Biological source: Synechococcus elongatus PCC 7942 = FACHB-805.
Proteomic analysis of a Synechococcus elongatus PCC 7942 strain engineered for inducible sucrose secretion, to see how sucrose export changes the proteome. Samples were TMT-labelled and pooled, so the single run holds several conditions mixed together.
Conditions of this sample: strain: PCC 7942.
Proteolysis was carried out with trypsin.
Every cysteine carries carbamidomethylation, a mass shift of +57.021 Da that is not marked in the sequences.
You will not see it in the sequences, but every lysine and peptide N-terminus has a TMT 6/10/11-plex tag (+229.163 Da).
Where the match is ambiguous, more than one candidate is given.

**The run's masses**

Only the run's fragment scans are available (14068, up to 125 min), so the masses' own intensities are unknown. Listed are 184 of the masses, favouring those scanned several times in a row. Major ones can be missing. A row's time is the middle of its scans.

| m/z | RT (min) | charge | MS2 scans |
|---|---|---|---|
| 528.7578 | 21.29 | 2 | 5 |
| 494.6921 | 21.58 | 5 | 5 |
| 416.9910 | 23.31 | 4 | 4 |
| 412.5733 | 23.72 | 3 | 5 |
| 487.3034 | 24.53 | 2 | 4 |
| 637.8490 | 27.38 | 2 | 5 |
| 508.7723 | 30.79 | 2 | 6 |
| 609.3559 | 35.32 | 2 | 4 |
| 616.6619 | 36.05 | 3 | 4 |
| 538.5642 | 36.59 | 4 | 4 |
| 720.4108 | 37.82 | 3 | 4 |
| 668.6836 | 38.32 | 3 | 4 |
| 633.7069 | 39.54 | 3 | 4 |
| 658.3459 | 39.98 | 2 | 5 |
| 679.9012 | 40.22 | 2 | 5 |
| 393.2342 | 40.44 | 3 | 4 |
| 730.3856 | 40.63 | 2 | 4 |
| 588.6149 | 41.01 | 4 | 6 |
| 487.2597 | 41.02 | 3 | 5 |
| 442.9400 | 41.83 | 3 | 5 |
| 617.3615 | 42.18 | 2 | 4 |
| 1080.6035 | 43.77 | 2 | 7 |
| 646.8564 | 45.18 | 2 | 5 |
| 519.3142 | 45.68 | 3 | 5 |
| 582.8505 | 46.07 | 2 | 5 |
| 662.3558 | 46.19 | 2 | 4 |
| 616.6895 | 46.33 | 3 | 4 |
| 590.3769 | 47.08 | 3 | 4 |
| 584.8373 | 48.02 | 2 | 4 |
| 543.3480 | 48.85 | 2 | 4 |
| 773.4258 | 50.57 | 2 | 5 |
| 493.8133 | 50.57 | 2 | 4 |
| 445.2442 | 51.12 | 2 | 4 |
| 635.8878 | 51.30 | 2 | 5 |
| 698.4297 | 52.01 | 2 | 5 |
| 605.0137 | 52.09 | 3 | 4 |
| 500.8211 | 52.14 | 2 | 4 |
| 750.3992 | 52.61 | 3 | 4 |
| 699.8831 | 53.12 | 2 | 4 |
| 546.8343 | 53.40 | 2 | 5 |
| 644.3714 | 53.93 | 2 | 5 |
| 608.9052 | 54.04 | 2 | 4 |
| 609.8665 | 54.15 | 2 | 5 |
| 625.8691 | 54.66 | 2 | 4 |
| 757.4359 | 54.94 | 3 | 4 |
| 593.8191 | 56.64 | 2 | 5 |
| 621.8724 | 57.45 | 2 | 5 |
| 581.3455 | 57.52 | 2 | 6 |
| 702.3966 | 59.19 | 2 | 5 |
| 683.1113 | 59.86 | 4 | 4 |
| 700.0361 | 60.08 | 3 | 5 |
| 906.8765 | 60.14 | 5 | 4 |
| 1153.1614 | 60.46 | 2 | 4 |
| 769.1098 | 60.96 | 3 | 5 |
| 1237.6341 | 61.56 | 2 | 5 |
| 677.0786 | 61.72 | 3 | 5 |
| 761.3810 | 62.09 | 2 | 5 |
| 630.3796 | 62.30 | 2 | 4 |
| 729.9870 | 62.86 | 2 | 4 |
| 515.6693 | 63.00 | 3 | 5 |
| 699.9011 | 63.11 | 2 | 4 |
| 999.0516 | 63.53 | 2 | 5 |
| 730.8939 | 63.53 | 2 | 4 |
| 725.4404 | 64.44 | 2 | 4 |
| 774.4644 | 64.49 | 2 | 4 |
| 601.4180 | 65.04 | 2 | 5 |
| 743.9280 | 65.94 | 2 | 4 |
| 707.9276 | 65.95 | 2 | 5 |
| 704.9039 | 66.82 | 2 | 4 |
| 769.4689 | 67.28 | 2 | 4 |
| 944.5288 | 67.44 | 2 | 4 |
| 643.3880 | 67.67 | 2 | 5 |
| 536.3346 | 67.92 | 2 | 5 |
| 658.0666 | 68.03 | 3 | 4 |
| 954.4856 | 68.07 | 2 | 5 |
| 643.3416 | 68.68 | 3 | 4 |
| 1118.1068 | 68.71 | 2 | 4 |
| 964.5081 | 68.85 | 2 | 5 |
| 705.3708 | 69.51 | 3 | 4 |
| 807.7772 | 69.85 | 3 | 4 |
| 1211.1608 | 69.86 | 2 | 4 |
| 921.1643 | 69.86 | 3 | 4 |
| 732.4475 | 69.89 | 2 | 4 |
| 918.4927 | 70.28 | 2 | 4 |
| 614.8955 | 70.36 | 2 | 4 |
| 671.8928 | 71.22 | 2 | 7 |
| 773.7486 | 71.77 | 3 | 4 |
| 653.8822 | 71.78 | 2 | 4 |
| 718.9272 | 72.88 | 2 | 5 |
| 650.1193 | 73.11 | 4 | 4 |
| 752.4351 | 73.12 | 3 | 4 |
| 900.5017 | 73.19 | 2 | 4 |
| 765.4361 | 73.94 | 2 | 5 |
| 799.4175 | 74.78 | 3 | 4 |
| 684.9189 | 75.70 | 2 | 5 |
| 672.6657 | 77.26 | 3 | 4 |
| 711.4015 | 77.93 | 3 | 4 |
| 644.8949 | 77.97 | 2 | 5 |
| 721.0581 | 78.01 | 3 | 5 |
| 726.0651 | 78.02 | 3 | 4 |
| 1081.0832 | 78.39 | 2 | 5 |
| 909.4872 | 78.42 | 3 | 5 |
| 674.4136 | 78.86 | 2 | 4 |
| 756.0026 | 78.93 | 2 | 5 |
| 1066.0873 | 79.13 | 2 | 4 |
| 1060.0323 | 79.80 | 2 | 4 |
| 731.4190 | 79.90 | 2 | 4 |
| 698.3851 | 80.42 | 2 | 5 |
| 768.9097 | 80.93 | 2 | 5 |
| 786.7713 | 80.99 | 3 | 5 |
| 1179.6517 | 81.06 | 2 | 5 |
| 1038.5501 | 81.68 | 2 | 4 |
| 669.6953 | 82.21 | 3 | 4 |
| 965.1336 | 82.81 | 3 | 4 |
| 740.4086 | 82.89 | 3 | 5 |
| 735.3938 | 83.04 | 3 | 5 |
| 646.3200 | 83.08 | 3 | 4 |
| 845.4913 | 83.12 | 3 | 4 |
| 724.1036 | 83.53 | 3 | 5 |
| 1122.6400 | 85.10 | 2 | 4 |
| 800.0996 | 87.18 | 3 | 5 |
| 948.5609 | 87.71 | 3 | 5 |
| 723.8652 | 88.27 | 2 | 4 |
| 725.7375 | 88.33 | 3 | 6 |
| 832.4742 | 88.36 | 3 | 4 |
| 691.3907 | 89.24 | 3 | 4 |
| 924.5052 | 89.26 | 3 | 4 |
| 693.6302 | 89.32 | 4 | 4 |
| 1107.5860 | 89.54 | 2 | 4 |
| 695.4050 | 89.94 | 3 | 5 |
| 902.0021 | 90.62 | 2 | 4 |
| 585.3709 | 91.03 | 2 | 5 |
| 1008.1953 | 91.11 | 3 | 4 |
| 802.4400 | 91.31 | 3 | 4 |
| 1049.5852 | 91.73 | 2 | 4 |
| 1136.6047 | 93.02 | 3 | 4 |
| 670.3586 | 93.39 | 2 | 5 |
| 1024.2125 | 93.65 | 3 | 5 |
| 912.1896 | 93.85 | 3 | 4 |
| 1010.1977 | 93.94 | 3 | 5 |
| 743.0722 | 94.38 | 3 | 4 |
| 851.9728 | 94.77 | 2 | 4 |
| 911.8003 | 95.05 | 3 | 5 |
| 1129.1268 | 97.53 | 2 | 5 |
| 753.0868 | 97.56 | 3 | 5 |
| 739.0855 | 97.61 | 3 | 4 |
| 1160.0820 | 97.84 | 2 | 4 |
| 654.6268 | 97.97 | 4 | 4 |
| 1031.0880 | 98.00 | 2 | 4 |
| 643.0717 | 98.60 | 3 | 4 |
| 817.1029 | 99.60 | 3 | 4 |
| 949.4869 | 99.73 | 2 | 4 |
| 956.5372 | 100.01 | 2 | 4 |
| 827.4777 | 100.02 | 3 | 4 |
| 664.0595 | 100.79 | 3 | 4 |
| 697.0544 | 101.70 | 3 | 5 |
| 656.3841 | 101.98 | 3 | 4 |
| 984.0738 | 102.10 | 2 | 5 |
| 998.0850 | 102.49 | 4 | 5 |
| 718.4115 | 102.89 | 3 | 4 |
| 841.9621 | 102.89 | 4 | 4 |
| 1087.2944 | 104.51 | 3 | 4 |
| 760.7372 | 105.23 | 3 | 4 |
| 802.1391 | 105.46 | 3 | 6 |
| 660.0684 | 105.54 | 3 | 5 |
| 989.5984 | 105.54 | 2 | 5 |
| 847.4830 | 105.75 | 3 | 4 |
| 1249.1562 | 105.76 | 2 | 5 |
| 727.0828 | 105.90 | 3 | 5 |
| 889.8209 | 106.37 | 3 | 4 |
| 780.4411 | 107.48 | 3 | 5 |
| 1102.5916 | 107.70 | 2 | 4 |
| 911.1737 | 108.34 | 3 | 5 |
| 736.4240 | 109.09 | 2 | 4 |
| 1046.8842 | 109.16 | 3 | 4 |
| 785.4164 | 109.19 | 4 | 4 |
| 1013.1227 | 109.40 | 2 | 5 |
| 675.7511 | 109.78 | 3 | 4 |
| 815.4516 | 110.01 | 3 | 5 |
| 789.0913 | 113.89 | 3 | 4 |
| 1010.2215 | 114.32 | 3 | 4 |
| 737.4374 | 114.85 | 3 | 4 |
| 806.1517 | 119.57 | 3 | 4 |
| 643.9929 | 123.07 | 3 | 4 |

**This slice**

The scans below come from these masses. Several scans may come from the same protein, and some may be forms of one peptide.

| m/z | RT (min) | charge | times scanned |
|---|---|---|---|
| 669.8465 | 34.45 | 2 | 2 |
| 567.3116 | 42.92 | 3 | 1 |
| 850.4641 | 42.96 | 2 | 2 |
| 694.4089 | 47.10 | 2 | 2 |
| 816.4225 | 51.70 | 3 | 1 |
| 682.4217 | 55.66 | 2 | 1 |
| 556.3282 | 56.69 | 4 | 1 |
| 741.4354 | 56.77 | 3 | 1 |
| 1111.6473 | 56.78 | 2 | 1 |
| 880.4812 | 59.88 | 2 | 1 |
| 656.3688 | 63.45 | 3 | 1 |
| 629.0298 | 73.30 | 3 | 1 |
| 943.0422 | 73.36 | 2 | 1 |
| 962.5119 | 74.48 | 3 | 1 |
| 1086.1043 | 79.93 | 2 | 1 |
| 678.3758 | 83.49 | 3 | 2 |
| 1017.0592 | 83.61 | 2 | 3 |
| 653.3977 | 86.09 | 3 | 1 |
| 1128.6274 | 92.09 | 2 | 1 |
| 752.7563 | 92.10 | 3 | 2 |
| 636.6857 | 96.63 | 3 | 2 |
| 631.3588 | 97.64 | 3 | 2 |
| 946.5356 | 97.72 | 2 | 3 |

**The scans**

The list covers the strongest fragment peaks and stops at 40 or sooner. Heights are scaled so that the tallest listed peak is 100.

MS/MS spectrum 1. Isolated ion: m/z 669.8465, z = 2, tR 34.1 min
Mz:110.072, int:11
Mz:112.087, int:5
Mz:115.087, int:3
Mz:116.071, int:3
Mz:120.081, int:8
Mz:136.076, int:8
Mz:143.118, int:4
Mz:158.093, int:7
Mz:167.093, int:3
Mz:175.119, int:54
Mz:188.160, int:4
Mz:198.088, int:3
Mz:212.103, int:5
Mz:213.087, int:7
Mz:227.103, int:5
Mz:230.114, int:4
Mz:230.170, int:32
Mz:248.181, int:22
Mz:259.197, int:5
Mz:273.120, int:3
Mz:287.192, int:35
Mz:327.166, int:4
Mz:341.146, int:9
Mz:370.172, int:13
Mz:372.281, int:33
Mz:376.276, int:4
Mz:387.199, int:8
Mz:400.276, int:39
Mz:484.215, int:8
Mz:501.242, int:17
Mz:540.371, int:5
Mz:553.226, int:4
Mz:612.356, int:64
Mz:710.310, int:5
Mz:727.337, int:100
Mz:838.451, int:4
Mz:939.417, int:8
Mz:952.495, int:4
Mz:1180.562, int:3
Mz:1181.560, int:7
Putative IDs: {"GIPDPENPDR": 0.99}
Source protein: Branched-chain-amino-acid aminotransferase (ilvE, Q31PG0)
Peaks accounted for:
* 112.087 = imm R-NH3
* 158.093 = y1-NH3
* 175.119 = y1
* 212.103 = int(NP)
* 213.087 = int(PD)
* 227.103 = int(PE)
* 230.170 = tag ion
* 259.197 = a1
* 273.120 = y2-NH3
* 287.192 = b1
* 341.146 = int(PEN)
* 370.172 = y3-NH3
* 372.281 = a2
* 387.199 = y3
* 400.276 = b2
* 484.215 = y4-NH3
* 501.242 = y4
* 553.226 = int(PDPEN)
* 612.356 = b4
* 710.310 = y6-NH3
* 727.337 = y6
* 838.451 = b6
* 939.417 = y8
* 952.495 = b7

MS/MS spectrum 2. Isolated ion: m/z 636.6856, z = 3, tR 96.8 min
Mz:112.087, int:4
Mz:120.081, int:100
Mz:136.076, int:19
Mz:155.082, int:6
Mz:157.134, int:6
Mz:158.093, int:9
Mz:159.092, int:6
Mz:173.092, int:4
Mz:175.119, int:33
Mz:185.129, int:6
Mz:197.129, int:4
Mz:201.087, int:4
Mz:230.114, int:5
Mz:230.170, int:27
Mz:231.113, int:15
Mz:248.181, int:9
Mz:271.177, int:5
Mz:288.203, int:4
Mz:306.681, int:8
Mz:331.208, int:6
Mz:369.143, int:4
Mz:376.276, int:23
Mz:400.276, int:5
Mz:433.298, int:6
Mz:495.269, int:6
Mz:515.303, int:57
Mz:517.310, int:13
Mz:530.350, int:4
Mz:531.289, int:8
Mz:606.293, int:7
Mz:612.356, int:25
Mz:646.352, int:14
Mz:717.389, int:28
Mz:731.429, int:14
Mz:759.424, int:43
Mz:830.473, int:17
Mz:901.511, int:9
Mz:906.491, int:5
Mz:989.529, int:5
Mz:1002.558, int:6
Putative IDs: {"GLDPFFTALAETQLR": 0.99}
Source protein: DNA-binding domain-containing protein (Synpcc7942_0966, Q31PM3)
Peaks accounted for:
* 112.087 = imm R-NH3
* 120.081 = imm F
* 155.082 = int(TA-H2O)
* 157.134 = int(AL-CO)
* 158.093 = y1-NH3
* 173.092 = int(TA)
* 175.119 = y1
* 185.129 = int(AL)
* 201.087 = int(AE)
* 230.114 = int(TQ)
* 230.170 = tag ion
* 271.177 = y2-NH3
* 288.203 = y2
* 400.276 = b2
* 515.303 = b3
* 517.310 = y4
* 612.356 = b4
* 646.352 = y5
* 717.389 = y6
* 731.429 = a5
* 759.424 = b5
* 830.473 = y7
* 901.511 = y8
* 906.491 = b6
* 989.529 = b7-H2O
* 1002.558 = y9

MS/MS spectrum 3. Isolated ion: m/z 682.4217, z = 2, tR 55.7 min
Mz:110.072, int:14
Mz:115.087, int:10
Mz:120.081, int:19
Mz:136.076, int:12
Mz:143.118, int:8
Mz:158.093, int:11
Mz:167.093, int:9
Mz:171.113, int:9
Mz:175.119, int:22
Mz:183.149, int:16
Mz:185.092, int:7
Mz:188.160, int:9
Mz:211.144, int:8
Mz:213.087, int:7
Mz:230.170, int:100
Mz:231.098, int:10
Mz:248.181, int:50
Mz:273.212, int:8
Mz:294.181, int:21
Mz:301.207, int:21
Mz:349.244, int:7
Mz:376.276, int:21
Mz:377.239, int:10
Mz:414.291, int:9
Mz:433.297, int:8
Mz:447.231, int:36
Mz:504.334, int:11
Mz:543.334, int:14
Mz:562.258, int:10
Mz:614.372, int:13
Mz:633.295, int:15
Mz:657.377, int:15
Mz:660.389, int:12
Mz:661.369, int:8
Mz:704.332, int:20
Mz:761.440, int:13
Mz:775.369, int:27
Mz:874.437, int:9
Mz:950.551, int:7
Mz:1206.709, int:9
Putative IDs: {"AIEAFVQK": 0.99}
Source protein: Branched-chain-amino-acid aminotransferase (ilvE, Q31PG0)
Peaks accounted for:
* 120.081 = imm F
* 230.170 = tag ion
* 273.212 = a1
* 301.207 = b1
* 376.276 = y1
* 414.291 = b2
* 504.334 = y2
* 543.334 = b3
* 614.372 = b4
* 761.440 = b5
* 950.551 = y6

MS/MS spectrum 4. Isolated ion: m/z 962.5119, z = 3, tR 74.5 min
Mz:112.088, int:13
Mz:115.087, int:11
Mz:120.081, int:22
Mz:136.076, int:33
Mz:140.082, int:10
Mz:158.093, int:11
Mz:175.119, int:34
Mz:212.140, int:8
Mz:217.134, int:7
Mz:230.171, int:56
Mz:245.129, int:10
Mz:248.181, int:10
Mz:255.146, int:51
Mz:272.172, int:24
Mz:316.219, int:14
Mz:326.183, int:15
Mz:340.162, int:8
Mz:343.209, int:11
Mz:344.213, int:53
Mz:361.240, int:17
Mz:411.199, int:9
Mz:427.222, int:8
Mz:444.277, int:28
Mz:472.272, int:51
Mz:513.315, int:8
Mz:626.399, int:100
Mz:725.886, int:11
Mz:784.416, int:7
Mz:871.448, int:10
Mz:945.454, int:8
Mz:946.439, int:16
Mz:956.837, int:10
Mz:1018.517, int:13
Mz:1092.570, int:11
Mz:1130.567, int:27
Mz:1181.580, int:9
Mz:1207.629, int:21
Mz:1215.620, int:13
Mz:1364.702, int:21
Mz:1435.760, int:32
Putative IDs: {"NQPSQSFYIRPFVYTSDLGIAPR": 0.99}
Source protein: Branched-chain-amino-acid aminotransferase (ilvE, Q31PG0)
Peaks accounted for:
* 112.088 = imm R-NH3
* 120.081 = imm F
* 136.076 = imm Y
* 158.093 = y1-NH3
* 175.119 = y1
* 217.134 = int(PF-CO)
* 230.171 = tag ion
* 245.129 = int(PF)
* 255.146 = y2-NH3
* 272.172 = y2
* 316.219 = a1
* 326.183 = y3-NH3
* 343.209 = y3
* 344.213 = b1
* 444.277 = a2
* 472.272 = b2
* 513.315 = y5
* 626.399 = y6
* 725.886 = b10²⁺
* 784.416 = b5
* 871.448 = b6
* 956.837 = parent-NH3³⁺
* 1018.517 = b7
* 1092.570 = y10
* 1130.567 = b17²⁺
* 1181.580 = b8
* 1207.629 = y21²⁺
* 1215.620 = b19²⁺
* 1435.760 = y13

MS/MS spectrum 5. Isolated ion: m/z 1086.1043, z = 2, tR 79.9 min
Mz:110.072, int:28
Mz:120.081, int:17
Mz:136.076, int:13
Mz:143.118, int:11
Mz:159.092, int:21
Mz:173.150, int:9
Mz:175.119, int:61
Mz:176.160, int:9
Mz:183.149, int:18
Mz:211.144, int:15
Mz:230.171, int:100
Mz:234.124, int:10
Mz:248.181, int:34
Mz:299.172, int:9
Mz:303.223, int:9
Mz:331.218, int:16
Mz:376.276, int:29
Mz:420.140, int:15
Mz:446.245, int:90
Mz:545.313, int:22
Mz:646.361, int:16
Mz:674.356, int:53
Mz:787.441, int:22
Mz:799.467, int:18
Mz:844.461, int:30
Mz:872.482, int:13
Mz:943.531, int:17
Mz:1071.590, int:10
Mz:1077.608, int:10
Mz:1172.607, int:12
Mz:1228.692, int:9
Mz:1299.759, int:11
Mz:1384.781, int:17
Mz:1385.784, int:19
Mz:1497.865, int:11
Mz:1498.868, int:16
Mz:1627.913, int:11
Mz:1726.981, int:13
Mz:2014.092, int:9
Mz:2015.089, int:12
Putative IDs: {"TDVELGVQSLTPIATIER": 0.90}
Source protein: SqdB (sqdB, Q54734)
Peaks accounted for:
* 175.119 = y1
* 183.149 = int(PI-CO)
* 211.144 = int(PI)
* 230.171 = tag ion
* 303.223 = a1
* 331.218 = b1
* 446.245 = b2
* 545.313 = b3
* 646.361 = a4
* 674.356 = b4
* 787.441 = b5
* 799.467 = y7
* 844.461 = b6
* 943.531 = b7
* 1071.590 = b8
* 1228.692 = y11
* 1384.781 = y13
* 1385.784 = y13 13C
* 1497.865 = y14
* 1498.868 = y14 13C

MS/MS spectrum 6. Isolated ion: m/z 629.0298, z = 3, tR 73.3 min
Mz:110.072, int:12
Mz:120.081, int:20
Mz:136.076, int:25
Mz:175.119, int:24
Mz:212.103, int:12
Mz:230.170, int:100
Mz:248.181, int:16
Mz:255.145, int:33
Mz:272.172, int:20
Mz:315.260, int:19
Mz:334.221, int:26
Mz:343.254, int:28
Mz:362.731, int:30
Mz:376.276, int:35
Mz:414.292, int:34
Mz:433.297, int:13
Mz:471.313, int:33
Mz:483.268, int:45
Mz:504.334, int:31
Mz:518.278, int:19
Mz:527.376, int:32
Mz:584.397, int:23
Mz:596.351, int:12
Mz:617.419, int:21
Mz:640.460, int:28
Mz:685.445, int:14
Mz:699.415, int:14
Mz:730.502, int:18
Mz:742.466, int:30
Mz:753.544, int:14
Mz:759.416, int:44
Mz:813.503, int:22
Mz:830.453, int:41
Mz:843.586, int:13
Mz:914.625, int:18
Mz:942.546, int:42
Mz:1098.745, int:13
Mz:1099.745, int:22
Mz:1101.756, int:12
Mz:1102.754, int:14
Putative IDs: {"VAALTGAEIAYLPNPR": 0.99}
Source protein: SqdB (sqdB, Q54734)
Peaks accounted for:
* 136.076 = imm Y
* 175.119 = y1
* 230.170 = tag ion
* 255.145 = y2-NH3
* 272.172 = y2
* 471.313 = b3
* 483.268 = y4
* 584.397 = b4
* 596.351 = y5
* 685.445 = b5
* 742.466 = b6
* 759.416 = y6
* 813.503 = b7
* 830.453 = y7
* 942.546 = b8
Another precursor seems to contribute: LALLLQK, 2+, precursor 628.94. Ions: y1 376.276, b2 414.292, y2 504.334, b3 527.376, y3 617.419, b4 640.460, y4 730.502, b5 753.544, y5 843.586, y6 914.625

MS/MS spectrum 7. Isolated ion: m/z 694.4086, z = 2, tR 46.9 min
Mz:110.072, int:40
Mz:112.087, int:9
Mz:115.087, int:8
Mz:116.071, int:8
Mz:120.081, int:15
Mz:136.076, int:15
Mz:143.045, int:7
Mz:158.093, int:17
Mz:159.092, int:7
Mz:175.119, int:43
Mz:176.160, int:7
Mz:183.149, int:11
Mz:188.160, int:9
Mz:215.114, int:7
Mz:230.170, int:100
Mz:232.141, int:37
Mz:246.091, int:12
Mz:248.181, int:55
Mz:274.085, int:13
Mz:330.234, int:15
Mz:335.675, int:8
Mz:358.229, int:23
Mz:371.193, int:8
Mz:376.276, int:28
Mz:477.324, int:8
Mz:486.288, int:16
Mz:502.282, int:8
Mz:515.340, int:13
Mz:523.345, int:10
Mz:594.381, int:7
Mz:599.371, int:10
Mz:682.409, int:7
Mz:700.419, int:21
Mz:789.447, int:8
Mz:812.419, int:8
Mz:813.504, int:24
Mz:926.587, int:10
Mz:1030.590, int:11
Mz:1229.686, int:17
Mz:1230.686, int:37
Putative IDs: {"QQLTLITEGR": 0.99}
Source protein: Branched-chain-amino-acid aminotransferase (ilvE, Q31PG0)
Peaks accounted for:
* 112.087 = imm R-NH3
* 158.093 = y1-NH3
* 175.119 = y1
* 215.114 = y2-NH3
* 230.170 = tag ion
* 232.141 = y2
* 330.234 = a1
* 358.229 = b1
* 486.288 = b2
* 599.371 = b3
* 682.409 = b4-H2O
* 700.419 = b4
* 789.447 = y7
* 813.504 = b5
* 926.587 = b6
* 1030.590 = y9

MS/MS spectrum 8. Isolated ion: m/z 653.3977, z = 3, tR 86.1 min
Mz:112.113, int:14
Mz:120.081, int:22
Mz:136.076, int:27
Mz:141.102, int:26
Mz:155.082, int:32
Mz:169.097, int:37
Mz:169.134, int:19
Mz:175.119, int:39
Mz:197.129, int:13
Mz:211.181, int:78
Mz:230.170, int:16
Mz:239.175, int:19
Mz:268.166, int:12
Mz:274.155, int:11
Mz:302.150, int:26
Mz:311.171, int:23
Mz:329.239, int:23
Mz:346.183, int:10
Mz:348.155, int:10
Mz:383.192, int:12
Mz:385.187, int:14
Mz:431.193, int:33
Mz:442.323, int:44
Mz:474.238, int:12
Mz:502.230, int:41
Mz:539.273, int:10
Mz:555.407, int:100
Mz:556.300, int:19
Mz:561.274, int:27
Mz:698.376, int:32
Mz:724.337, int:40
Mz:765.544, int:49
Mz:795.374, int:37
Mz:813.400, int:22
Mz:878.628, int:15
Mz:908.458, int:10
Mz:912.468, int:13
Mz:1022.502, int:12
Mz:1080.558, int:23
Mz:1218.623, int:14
Putative IDs: {"VLLPLLPAVDAAPFHR": 0.99}
Source protein: DNA-binding domain-containing protein (Synpcc7942_0966, Q31PM3)
Peaks accounted for:
* 120.081 = imm F
* 141.102 = int(PA-CO)
* 169.097 = int(PA)
* 175.119 = y1
* 230.170 = tag ion
* 268.166 = int(PAV)
* 329.239 = b1
* 383.192 = int(PAVD)
* 442.323 = b2
* 539.273 = y4-NH3
* 555.407 = b3
* 556.300 = y4
* 698.376 = y6
* 765.544 = b5
* 813.400 = y7
* 878.628 = b6
* 912.468 = y8
* 1080.558 = y10

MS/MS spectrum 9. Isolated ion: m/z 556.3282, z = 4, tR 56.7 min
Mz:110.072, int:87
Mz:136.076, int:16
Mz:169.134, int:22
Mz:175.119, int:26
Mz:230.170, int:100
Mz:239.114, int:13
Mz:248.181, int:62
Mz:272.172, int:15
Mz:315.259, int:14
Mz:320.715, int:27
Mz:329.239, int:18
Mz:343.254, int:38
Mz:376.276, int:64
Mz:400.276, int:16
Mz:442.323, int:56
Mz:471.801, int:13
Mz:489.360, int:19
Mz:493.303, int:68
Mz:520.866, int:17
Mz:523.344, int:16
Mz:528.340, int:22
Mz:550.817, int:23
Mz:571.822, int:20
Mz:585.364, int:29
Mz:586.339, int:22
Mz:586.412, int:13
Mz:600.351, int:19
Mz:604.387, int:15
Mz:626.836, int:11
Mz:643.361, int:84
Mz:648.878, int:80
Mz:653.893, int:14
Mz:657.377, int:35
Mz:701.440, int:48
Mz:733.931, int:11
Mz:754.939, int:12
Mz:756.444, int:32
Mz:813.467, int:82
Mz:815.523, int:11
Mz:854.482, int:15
Putative IDs: {"VAQDLGIPVDQRPIDK": 0.99}
Source protein: Branched-chain-amino-acid aminotransferase (ilvE, Q31PG0)
Peaks accounted for:
* 230.170 = tag ion
* 329.239 = b1
* 376.276 = y1
* 400.276 = b2
* 493.303 = y6²⁺
* 528.340 = b3
* 550.817 = y7²⁺
* 600.351 = y8²⁺
* 604.387 = y3
* 643.361 = b4
* 648.878 = y9²⁺
* 701.440 = y4
* 733.931 = y11²⁺
* 756.444 = b5
* 813.467 = b6

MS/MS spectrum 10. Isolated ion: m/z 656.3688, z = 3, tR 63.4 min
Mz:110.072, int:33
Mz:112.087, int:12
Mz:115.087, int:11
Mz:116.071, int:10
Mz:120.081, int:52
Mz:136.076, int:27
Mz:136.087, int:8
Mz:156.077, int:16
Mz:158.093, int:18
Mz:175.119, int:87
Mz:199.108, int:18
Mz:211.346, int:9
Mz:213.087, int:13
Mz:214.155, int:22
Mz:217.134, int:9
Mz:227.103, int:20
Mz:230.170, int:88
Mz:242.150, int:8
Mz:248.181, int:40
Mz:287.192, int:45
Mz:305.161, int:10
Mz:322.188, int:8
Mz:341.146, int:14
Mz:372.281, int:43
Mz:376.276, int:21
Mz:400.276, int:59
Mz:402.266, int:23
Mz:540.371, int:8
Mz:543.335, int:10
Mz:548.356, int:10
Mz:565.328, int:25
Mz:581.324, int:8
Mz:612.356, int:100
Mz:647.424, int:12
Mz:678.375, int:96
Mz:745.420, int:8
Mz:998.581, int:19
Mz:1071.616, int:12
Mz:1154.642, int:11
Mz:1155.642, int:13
Relative to scan 1, this peptide measures about 628.41 Da heavier. Recurring here: scan 1's b1, b2, b4 and y1.
Putative IDs: {"GIPDPENPDRVLLFR": 0.99}
Source protein: Branched-chain-amino-acid aminotransferase (ilvE, Q31PG0)
Peaks accounted for:
* 112.087 = imm R-NH3
* 120.081 = imm F
* 158.093 = y1-NH3
* 175.119 = y1
* 199.108 = int(PE-CO)
* 213.087 = int(PD)
* 227.103 = int(PE)
* 230.170 = tag ion
* 287.192 = b1
* 305.161 = y2-NH3
* 322.188 = y2
* 341.146 = int(PEN)
* 372.281 = a2
* 400.276 = b2
* 402.266 = y6²⁺
* 548.356 = y4
* 565.328 = y9²⁺
* 612.356 = b4
* 647.424 = y5
* 678.375 = y11²⁺
* 998.581 = y8-NH3

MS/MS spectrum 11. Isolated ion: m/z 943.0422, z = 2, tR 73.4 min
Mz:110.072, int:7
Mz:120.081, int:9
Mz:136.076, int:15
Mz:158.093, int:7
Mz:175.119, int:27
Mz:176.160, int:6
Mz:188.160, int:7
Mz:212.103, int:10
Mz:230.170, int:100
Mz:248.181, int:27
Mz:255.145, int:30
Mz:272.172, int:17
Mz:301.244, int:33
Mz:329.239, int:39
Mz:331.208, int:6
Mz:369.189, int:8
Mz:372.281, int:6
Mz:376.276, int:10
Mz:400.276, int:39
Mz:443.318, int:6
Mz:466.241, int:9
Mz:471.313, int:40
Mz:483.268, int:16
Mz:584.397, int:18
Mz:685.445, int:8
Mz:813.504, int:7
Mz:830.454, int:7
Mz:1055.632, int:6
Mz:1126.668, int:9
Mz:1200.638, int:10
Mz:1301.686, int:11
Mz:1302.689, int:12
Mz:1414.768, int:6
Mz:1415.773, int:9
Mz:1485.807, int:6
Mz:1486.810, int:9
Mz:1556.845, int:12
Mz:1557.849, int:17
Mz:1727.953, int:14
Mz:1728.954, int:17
Same neutral mass as scan 6, in a different charge state and at about the same time. Shared peaks include that scan's b3, b4, b5, b7, y1, y2, y4 and y7.
Putative IDs: {"VAALTGAEIAYLPNPR": 0.99}
Source protein: SqdB (sqdB, Q54734)
Peaks accounted for:
* 136.076 = imm Y
* 158.093 = y1-NH3
* 175.119 = y1
* 212.103 = int(PN)
* 230.170 = tag ion
* 255.145 = y2-NH3
* 272.172 = y2
* 301.244 = a1
* 329.239 = b1
* 369.189 = y3-NH3
* 372.281 = a2
* 400.276 = b2
* 443.318 = a3
* 466.241 = y4-NH3
* 471.313 = b3
* 483.268 = y4
* 584.397 = b4
* 685.445 = b5
* 813.504 = b7
* 830.454 = y7
* 1055.632 = b9
* 1126.668 = b10
* 1200.638 = y11
* 1301.686 = y12
* 1302.689 = y12 13C
* 1414.768 = y13
* 1415.773 = y13 13C
* 1485.807 = y14
* 1486.810 = y14 13C
* 1556.845 = y15
* 1557.849 = y15 13C

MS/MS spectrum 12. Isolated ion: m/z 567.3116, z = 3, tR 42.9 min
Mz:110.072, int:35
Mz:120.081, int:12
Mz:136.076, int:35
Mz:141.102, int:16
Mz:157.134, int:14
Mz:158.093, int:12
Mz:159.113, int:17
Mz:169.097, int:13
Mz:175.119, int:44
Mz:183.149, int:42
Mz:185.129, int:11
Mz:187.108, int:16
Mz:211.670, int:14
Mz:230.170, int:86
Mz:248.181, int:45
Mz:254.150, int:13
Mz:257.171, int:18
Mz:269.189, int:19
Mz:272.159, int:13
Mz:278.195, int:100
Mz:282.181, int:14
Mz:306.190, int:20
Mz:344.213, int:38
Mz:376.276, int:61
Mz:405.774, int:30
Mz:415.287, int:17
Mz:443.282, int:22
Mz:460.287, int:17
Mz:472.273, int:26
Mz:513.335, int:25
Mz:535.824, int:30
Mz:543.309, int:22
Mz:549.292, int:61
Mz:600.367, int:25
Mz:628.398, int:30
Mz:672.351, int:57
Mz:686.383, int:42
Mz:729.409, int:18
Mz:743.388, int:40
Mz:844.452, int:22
Putative IDs: {"NQAEALSAPETALR": 0.99}
Source protein: SqdB (sqdB, Q54734)
Peaks accounted for:
* 158.093 = y1-NH3
* 175.119 = y1
* 230.170 = tag ion
* 254.150 = int(ALS-H2O)
* 272.159 = int(ALS)
* 344.213 = b1
* 460.287 = y4
* 472.273 = b2
* 543.309 = b3
* 672.351 = b4
* 686.383 = y6
* 743.388 = b5
* 844.452 = y8

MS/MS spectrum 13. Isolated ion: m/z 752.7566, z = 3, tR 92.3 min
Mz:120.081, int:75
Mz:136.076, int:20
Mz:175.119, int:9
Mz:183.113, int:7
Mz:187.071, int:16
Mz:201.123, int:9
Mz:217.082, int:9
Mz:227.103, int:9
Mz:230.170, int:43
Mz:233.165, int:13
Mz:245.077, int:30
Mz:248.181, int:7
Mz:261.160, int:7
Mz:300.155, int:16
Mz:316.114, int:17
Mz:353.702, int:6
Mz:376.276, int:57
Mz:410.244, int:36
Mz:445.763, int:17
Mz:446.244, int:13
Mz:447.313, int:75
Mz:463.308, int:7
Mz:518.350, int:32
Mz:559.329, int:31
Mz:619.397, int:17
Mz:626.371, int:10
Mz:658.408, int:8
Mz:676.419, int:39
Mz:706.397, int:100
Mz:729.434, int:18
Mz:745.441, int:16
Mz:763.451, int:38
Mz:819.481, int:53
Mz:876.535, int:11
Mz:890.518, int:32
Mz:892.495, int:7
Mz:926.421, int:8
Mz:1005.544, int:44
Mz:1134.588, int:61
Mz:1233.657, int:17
Putative IDs: {"SELFIADEVFLSGTAAK": 0.99}
Source protein: Branched-chain-amino-acid aminotransferase (ilvE, Q31PG0)
Peaks accounted for:
* 120.081 = imm F
* 183.113 = int(LS-H2O)
* 187.071 = int(AD)
* 201.123 = int(LS)
* 217.082 = int(DE-CO)
* 230.170 = tag ion
* 233.165 = int(LF-CO)
* 245.077 = int(DE)
* 261.160 = int(LF)
* 300.155 = int(IAD)
* 316.114 = int(ADE)
* 376.276 = y1
* 446.244 = b2
* 447.313 = y2
* 518.350 = y3
* 559.329 = b3
* 619.397 = y4
* 658.408 = y5-H2O
* 676.419 = y5
* 706.397 = b4
* 745.441 = y6-H2O
* 763.451 = y6
* 819.481 = b5
* 876.535 = y7
* 890.518 = b6
* 1005.544 = b7
* 1134.588 = b8
* 1233.657 = b9

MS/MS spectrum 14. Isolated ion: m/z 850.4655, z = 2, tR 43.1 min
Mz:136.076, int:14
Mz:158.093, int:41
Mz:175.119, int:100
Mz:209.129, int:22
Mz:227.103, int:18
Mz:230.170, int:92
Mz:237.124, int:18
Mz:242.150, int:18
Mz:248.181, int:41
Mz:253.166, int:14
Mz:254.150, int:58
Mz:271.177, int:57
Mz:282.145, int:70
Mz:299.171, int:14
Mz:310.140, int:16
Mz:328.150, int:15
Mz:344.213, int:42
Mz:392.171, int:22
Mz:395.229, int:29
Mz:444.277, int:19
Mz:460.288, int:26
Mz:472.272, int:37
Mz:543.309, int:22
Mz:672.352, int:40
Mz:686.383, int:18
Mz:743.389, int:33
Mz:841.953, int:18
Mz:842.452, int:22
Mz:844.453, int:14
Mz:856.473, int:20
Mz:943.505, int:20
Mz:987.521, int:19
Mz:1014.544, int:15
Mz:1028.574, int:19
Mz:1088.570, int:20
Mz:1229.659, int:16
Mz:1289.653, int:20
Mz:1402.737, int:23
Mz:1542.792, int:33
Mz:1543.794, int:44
Same neutral mass as scan 12, at another charge and at about the same time. The peaks in common include that scan's b2, b3, b4, b5, y1, y4, y6 and y8.
Putative IDs: {"NQAEALSAPETALR": 0.99}
Source protein: SqdB (sqdB, Q54734)
Peaks accounted for:
* 158.093 = y1-NH3
* 175.119 = y1
* 227.103 = int(PE)
* 230.170 = tag ion
* 271.177 = y2-NH3
* 310.140 = int(PET-H2O)
* 328.150 = int(PET)
* 344.213 = b1
* 444.277 = a2
* 460.288 = y4
* 472.272 = b2
* 543.309 = b3
* 672.352 = b4
* 686.383 = y6
* 743.389 = b5
* 841.953 = parent-NH3²⁺
* 842.452 = parent-NH3²⁺ 13C
* 844.453 = y8
* 856.473 = b6
* 943.505 = b7
* 1014.544 = b8
* 1028.574 = y10

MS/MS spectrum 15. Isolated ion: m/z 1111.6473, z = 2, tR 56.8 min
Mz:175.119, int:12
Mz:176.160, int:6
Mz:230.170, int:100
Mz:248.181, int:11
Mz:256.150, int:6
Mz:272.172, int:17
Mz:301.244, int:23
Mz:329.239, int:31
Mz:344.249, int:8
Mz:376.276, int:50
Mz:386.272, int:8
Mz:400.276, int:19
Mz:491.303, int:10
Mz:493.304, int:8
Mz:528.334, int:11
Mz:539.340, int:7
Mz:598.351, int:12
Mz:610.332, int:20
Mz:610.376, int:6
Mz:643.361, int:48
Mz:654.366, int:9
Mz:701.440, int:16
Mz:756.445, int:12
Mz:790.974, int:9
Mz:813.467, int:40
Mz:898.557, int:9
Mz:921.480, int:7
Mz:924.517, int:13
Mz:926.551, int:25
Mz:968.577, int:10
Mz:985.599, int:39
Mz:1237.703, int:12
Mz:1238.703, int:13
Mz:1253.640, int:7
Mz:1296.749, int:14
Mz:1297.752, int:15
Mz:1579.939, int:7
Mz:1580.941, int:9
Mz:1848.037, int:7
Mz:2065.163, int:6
The same neutral mass as scan 9, at another charge and at about the same time. Shared peaks include that scan's b1, b2, b3, b4, b5, b6, y1 and y4.
Putative IDs: {"VAQDLGIPVDQRPIDK": 0.99}
Source protein: Branched-chain-amino-acid aminotransferase (ilvE, Q31PG0)
Peaks accounted for:
* 230.170 = tag ion
* 301.244 = a1
* 329.239 = b1
* 376.276 = y1
* 400.276 = b2
* 491.303 = y2
* 528.334 = b3
* 643.361 = b4
* 701.440 = y4
* 756.445 = b5
* 813.467 = b6
* 898.557 = a7
* 926.551 = b7
* 968.577 = y6-NH3
* 985.599 = y6
* 1237.703 = b10
* 1238.703 = b10 13C
* 1296.749 = y9
* 1297.752 = y9 13C
* 1579.939 = y12
* 1580.941 = y12 13C

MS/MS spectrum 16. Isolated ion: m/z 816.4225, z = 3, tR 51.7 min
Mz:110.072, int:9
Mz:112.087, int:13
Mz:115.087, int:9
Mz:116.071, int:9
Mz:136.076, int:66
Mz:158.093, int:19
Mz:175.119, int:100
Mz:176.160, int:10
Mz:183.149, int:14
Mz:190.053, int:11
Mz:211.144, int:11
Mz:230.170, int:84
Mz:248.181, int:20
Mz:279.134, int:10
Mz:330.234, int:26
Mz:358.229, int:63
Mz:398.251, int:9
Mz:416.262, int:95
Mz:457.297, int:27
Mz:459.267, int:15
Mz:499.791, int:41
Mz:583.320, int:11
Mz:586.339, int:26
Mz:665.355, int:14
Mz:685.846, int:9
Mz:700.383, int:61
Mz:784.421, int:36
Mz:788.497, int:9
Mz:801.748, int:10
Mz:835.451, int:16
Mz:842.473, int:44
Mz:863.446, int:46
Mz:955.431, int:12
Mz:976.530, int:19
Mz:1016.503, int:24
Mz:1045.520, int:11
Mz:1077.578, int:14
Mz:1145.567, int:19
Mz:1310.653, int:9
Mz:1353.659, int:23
Putative IDs: {"QVENYLTPCDRPITDQIR": 0.99}
Source protein: Branched-chain-amino-acid aminotransferase (ilvE, Q31PG0)
Peaks accounted for:
* 112.087 = imm R-NH3
* 136.076 = imm Y
* 158.093 = y1-NH3
* 175.119 = y1
* 183.149 = int(PI-CO)
* 211.144 = int(PI)
* 230.170 = tag ion
* 330.234 = a1
* 358.229 = b1
* 398.251 = y3-H2O
* 416.262 = y3
* 457.297 = b2
* 499.791 = y8²⁺
* 586.339 = b3
* 685.846 = y11²⁺
* 700.383 = b4
* 835.451 = a5
* 842.473 = y7
* 863.446 = b5
* 976.530 = b6
* 1016.503 = b15²⁺
* 1045.520 = y17²⁺
* 1077.578 = b7
* 1353.659 = y11-NH3

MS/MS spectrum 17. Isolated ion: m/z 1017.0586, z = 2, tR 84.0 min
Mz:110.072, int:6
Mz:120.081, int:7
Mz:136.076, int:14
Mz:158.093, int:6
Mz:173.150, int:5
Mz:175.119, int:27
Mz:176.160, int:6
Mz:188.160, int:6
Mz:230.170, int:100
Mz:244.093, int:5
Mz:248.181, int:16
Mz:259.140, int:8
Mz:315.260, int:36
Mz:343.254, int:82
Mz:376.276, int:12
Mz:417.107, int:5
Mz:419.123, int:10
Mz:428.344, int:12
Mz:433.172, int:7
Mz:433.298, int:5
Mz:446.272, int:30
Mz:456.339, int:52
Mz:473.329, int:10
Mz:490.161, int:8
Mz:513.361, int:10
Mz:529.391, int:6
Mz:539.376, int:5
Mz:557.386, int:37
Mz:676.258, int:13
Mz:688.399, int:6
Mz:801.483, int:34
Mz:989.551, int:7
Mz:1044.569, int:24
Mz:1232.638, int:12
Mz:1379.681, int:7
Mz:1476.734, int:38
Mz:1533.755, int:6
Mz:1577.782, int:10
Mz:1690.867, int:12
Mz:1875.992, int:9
Putative IDs: {"LITPGYDQDILEGITR": 0.99}
Source protein: Branched-chain-amino-acid aminotransferase (ilvE, Q31PG0)
Peaks accounted for:
* 136.076 = imm Y
* 158.093 = y1-NH3
* 175.119 = y1
* 230.170 = tag ion
* 244.093 = int(DQ)
* 259.140 = y2-NH3
* 315.260 = a1
* 343.254 = b1
* 428.344 = a2
* 433.172 = int(PGYD)
* 446.272 = y4
* 456.339 = b2
* 529.391 = a3
* 539.376 = b3-H2O
* 557.386 = b3
* 676.258 = int(PGYDQD)
* 688.399 = y6
* 801.483 = y7
* 989.551 = b7
* 1044.569 = y9
* 1232.638 = b9
* 1379.681 = y12
* 1476.734 = y13
* 1577.782 = y14
* 1690.867 = y15

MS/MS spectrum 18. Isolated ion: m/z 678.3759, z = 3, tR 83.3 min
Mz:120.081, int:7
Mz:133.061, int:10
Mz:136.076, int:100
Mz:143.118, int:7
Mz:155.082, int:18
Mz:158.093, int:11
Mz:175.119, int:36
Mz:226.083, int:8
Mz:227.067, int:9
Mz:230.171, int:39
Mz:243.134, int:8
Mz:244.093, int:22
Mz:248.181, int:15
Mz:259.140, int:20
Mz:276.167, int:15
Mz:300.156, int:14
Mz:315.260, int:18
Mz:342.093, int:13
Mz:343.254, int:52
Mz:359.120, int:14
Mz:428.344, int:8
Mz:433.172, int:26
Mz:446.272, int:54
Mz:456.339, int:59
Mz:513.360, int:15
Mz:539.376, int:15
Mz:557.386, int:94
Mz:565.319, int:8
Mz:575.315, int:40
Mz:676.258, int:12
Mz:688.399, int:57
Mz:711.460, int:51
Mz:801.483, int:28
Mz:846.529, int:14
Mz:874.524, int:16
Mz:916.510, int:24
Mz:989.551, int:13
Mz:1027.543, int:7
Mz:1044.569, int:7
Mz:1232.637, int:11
The same neutral mass as scan 17, in a different charge state. Shared peaks include scan 17's b3, b7, b9, y1, y4, y6, y7 and y9.
Putative IDs: {"LITPGYDQDILEGITR": 0.99}
Source protein: Branched-chain-amino-acid aminotransferase (ilvE, Q31PG0)
Peaks accounted for:
* 136.076 = imm Y
* 155.082 = int(PG)
* 158.093 = y1-NH3
* 175.119 = y1
* 230.171 = tag ion
* 243.134 = int(LE)
* 244.093 = int(DQ)
* 259.140 = y2-NH3
* 276.167 = y2
* 300.156 = int(LEG)
* 315.260 = a1
* 343.254 = b1
* 359.120 = int(DQD)
* 428.344 = a2
* 433.172 = int(PGYD)
* 446.272 = y4
* 456.339 = b2
* 539.376 = b3-H2O
* 557.386 = b3
* 575.315 = y5
* 676.258 = int(PGYDQD)
* 688.399 = y6
* 711.460 = b5
* 801.483 = y7
* 846.529 = a6
* 874.524 = b6
* 916.510 = y8
* 989.551 = b7
* 1027.543 = y9-NH3
* 1044.569 = y9
* 1232.637 = b9

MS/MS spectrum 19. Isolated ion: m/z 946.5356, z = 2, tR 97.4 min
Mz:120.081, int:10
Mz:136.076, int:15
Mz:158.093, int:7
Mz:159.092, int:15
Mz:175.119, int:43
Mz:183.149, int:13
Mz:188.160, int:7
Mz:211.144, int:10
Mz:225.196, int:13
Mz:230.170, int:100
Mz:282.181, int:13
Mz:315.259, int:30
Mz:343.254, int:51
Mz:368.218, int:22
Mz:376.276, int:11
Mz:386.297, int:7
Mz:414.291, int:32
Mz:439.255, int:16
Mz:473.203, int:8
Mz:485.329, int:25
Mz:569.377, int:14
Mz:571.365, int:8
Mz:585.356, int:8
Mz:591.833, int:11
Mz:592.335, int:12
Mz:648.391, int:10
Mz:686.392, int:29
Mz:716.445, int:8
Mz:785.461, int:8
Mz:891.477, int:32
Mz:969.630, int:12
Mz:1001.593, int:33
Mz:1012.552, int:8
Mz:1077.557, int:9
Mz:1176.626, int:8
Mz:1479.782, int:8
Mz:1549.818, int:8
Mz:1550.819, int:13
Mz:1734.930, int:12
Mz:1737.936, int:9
Putative IDs: {"LAAYQDWVFPIALR": 0.99}
Source protein: Branched-chain-amino-acid aminotransferase (ilvE, Q31PG0)
Peaks accounted for:
* 120.081 = imm F
* 136.076 = imm Y
* 158.093 = y1-NH3
* 159.092 = imm W
* 175.119 = y1
* 183.149 = int(PI-CO)
* 211.144 = int(PI)
* 230.170 = tag ion
* 282.181 = int(PIA)
* 315.259 = a1
* 343.254 = b1
* 386.297 = a2
* 414.291 = b2
* 485.329 = b3
* 569.377 = y5
* 648.391 = b4
* 716.445 = y6
* 891.477 = b6
* 1001.593 = y8
* 1077.557 = b7
* 1176.626 = b8
* 1549.818 = y13
* 1550.819 = y13 13C

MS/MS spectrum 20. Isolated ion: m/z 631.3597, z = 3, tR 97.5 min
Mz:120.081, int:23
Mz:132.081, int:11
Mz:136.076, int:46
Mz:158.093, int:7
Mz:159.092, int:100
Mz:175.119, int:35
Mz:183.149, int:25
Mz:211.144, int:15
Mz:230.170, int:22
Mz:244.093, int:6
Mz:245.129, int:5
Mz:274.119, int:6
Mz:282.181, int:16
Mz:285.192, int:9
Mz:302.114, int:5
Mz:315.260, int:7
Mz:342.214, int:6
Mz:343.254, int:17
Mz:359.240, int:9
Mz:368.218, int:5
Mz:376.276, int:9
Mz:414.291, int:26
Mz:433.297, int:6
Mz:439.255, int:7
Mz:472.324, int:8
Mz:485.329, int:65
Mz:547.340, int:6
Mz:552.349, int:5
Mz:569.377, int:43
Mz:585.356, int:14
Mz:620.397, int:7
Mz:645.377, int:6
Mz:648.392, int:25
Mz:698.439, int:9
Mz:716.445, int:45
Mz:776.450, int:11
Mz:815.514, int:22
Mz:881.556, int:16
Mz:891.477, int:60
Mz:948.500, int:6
Same neutral mass as scan 19, in a different charge state and at about the same time. Shared peaks include that scan's b1, b2, b3, b4, b6, y1, y5 and y6.
Putative IDs: {"LAAYQDWVFPIALR": 0.99}
Source protein: Branched-chain-amino-acid aminotransferase (ilvE, Q31PG0)
Peaks accounted for:
* 120.081 = imm F
* 136.076 = imm Y
* 158.093 = y1-NH3
* 159.092 = imm W
* 175.119 = y1
* 183.149 = int(PI-CO)
* 211.144 = int(PI)
* 230.170 = tag ion
* 244.093 = int(QD)
* 245.129 = int(FP)
* 274.119 = int(DW-CO)
* 282.181 = int(PIA)
* 285.192 = y5²⁺
* 302.114 = int(DW)
* 315.260 = a1
* 342.214 = y3-NH3
* 343.254 = b1
* 359.240 = y3
* 414.291 = b2
* 472.324 = y4
* 485.329 = b3
* 552.349 = y5-NH3
* 569.377 = y5
* 620.397 = a4
* 648.392 = b4
* 716.445 = y6
* 776.450 = b5
* 815.514 = y7
* 891.477 = b6

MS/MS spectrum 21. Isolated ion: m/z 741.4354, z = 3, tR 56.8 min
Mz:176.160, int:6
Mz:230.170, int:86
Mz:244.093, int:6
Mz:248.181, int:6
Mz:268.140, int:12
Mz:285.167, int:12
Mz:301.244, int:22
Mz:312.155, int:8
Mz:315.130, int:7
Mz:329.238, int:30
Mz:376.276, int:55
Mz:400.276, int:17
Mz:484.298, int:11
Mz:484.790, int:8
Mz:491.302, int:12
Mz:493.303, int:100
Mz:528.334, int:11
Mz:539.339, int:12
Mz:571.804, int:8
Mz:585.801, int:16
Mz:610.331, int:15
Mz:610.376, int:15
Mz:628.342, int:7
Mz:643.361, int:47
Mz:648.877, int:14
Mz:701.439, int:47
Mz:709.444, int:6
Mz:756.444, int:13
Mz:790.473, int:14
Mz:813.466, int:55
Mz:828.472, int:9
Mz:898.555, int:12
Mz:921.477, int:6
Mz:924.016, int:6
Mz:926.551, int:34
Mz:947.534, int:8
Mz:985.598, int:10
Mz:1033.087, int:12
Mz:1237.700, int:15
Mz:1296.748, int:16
Same neutral mass as scan 9, in a different charge state and at about the same time. The peaks in common include scan 9's b3, b4, b5, b6, y1, y4, y6²⁺ and y9²⁺.
Putative IDs: {"VAQDLGIPVDQRPIDK": 0.99}
Source protein: Branched-chain-amino-acid aminotransferase (ilvE, Q31PG0)
Peaks accounted for:
* 230.170 = tag ion
* 244.093 = int(QD)
* 285.167 = int(QR)
* 301.244 = a1
* 312.155 = int(PVD)
* 315.130 = int(AQD)
* 329.238 = b1
* 376.276 = y1
* 400.276 = b2
* 484.298 = y6-H2O²⁺
* 484.790 = y6-NH3²⁺
* 491.302 = y2
* 493.303 = y6²⁺
* 528.334 = b3
* 643.361 = b4
* 648.877 = y9²⁺
* 701.439 = y4
* 756.444 = b5
* 790.473 = y12²⁺
* 813.466 = b6
* 898.555 = a7
* 924.016 = b15²⁺
* 926.551 = b7
* 947.534 = y15²⁺
* 985.598 = y6
* 1237.700 = b10
* 1296.748 = y9

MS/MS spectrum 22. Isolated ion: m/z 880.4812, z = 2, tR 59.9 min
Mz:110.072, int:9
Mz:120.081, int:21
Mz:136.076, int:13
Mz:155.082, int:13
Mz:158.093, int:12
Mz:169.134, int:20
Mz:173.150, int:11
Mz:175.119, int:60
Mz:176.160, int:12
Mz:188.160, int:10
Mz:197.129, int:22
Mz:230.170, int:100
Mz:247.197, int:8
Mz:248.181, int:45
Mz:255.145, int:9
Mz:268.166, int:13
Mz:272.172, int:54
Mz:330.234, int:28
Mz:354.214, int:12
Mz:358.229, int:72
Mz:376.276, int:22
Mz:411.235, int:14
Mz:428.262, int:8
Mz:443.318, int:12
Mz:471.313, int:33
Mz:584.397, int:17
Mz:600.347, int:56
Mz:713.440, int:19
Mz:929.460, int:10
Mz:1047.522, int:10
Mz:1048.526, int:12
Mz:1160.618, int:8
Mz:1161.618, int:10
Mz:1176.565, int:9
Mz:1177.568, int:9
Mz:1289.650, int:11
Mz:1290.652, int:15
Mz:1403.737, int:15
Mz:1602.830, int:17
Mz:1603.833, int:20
Putative IDs: {"QILEANFDATGPVR": 0.98}
Source protein: DNA-binding domain-containing protein (Synpcc7942_0966, Q31PM3)
Peaks accounted for:
* 120.081 = imm F
* 155.082 = int(GP)
* 158.093 = y1-NH3
* 169.134 = int(PV-CO)
* 175.119 = y1
* 197.129 = int(PV)
* 230.170 = tag ion
* 330.234 = a1
* 354.214 = y3-NH3
* 358.229 = b1
* 411.235 = y4-NH3
* 428.262 = y4
* 443.318 = a2
* 471.313 = b2
* 584.397 = b3
* 600.347 = y6
* 713.440 = b4
* 1047.522 = y10
* 1048.526 = y10 13C
* 1160.618 = b8
* 1161.618 = b8 13C
* 1176.565 = y11
* 1177.568 = y11 13C
* 1289.650 = y12
* 1290.652 = y12 13C

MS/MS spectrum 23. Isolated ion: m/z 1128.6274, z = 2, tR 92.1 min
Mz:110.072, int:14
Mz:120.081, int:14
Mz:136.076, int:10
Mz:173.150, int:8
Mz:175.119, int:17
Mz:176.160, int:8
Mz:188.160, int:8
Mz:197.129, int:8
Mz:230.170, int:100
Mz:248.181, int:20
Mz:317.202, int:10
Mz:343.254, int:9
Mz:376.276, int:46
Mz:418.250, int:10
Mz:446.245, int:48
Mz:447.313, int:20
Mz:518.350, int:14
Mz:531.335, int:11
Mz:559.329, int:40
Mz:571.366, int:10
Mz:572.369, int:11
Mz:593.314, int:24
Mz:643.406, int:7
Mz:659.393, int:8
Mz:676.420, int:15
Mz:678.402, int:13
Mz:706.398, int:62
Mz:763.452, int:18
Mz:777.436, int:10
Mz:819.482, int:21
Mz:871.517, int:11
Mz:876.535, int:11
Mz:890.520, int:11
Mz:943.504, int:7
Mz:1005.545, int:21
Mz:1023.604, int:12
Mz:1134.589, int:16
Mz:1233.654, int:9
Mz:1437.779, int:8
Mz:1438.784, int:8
Same neutral mass as scan 13, at another charge and at about the same time. Shared peaks include that scan's b8, b9, y1, y2, y3, y5, y6 and y7.
Putative IDs: {"SELFIADEVFLSGTAAK": 0.99}
Source protein: Branched-chain-amino-acid aminotransferase (ilvE, Q31PG0)
Peaks accounted for:
* 120.081 = imm F
* 230.170 = tag ion
* 317.202 = b1
* 376.276 = y1
* 418.250 = a2
* 446.245 = b2
* 447.313 = y2
* 518.350 = y3
* 531.335 = a3
* 559.329 = b3
* 659.393 = y5-NH3
* 676.420 = y5
* 678.402 = a4
* 706.398 = b4
* 763.452 = y6
* 819.482 = b5
* 876.535 = y7
* 890.520 = b6
* 1005.545 = b7
* 1023.604 = y8
* 1134.589 = b8
* 1233.654 = b9
* 1437.779 = y12
* 1438.784 = y12 13C

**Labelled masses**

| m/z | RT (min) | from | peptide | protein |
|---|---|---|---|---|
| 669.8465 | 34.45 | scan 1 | GIPDPENPDR | ilvE |
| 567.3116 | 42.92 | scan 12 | NQAEALSAPETALR | sqdB |
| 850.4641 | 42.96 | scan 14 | NQAEALSAPETALR | sqdB |
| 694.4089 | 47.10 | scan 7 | QQLTLITEGR | ilvE |
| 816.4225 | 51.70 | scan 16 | QVENYLTPCDRPITDQIR | ilvE |
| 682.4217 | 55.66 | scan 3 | AIEAFVQK | ilvE |
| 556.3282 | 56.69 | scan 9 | VAQDLGIPVDQRPIDK | ilvE |
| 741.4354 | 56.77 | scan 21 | VAQDLGIPVDQRPIDK | ilvE |
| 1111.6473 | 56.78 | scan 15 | VAQDLGIPVDQRPIDK | ilvE |
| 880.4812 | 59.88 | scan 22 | QILEANFDATGPVR | DNA-binding domain-containing protein (Q31PM3) |
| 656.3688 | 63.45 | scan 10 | GIPDPENPDRVLLFR | ilvE |
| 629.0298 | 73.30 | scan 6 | VAALTGAEIAYLPNPR | sqdB |
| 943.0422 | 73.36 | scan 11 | VAALTGAEIAYLPNPR | sqdB |
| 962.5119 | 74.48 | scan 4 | NQPSQSFYIRPFVYTSDLGIAPR | ilvE |
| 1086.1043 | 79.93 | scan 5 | TDVELGVQSLTPIATIER | sqdB |
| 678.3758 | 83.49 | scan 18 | LITPGYDQDILEGITR | ilvE |
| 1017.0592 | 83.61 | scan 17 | LITPGYDQDILEGITR | ilvE |
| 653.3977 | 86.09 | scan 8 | VLLPLLPAVDAAPFHR | DNA-binding domain-containing protein (Q31PM3) |
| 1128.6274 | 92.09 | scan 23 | SELFIADEVFLSGTAAK | ilvE |
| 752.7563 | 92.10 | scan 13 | SELFIADEVFLSGTAAK | ilvE |
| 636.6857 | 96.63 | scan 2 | GLDPFFTALAETQLR | DNA-binding domain-containing protein (Q31PM3) |
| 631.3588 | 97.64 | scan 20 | LAAYQDWVFPIALR | ilvE |
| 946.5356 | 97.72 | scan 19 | LAAYQDWVFPIALR | ilvE |

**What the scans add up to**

- Scans 1, 3, 4, 7, 9, 10, 13, 15, 16, 17, 18, 19, 20, 21 and 23: 10 peptides of Branched-chain-amino-acid aminotransferase (ilvE, Q31PG0). These scans cover residues 41-55, 82-112, 204-219, 225-257 and 263-304 of its 304 residues.
- Scans 2, 8 and 22: 3 peptides of DNA-binding domain-containing protein (Synpcc7942_0966, Q31PM3). These scans cover residues 49-78 and 116-130 of its 195 residues.
- Scans 5, 6, 11, 12 and 14: 3 peptides of SqdB (sqdB, Q54734). These scans cover residues 38-55, 316-331 and 389-402 of its 402 residues.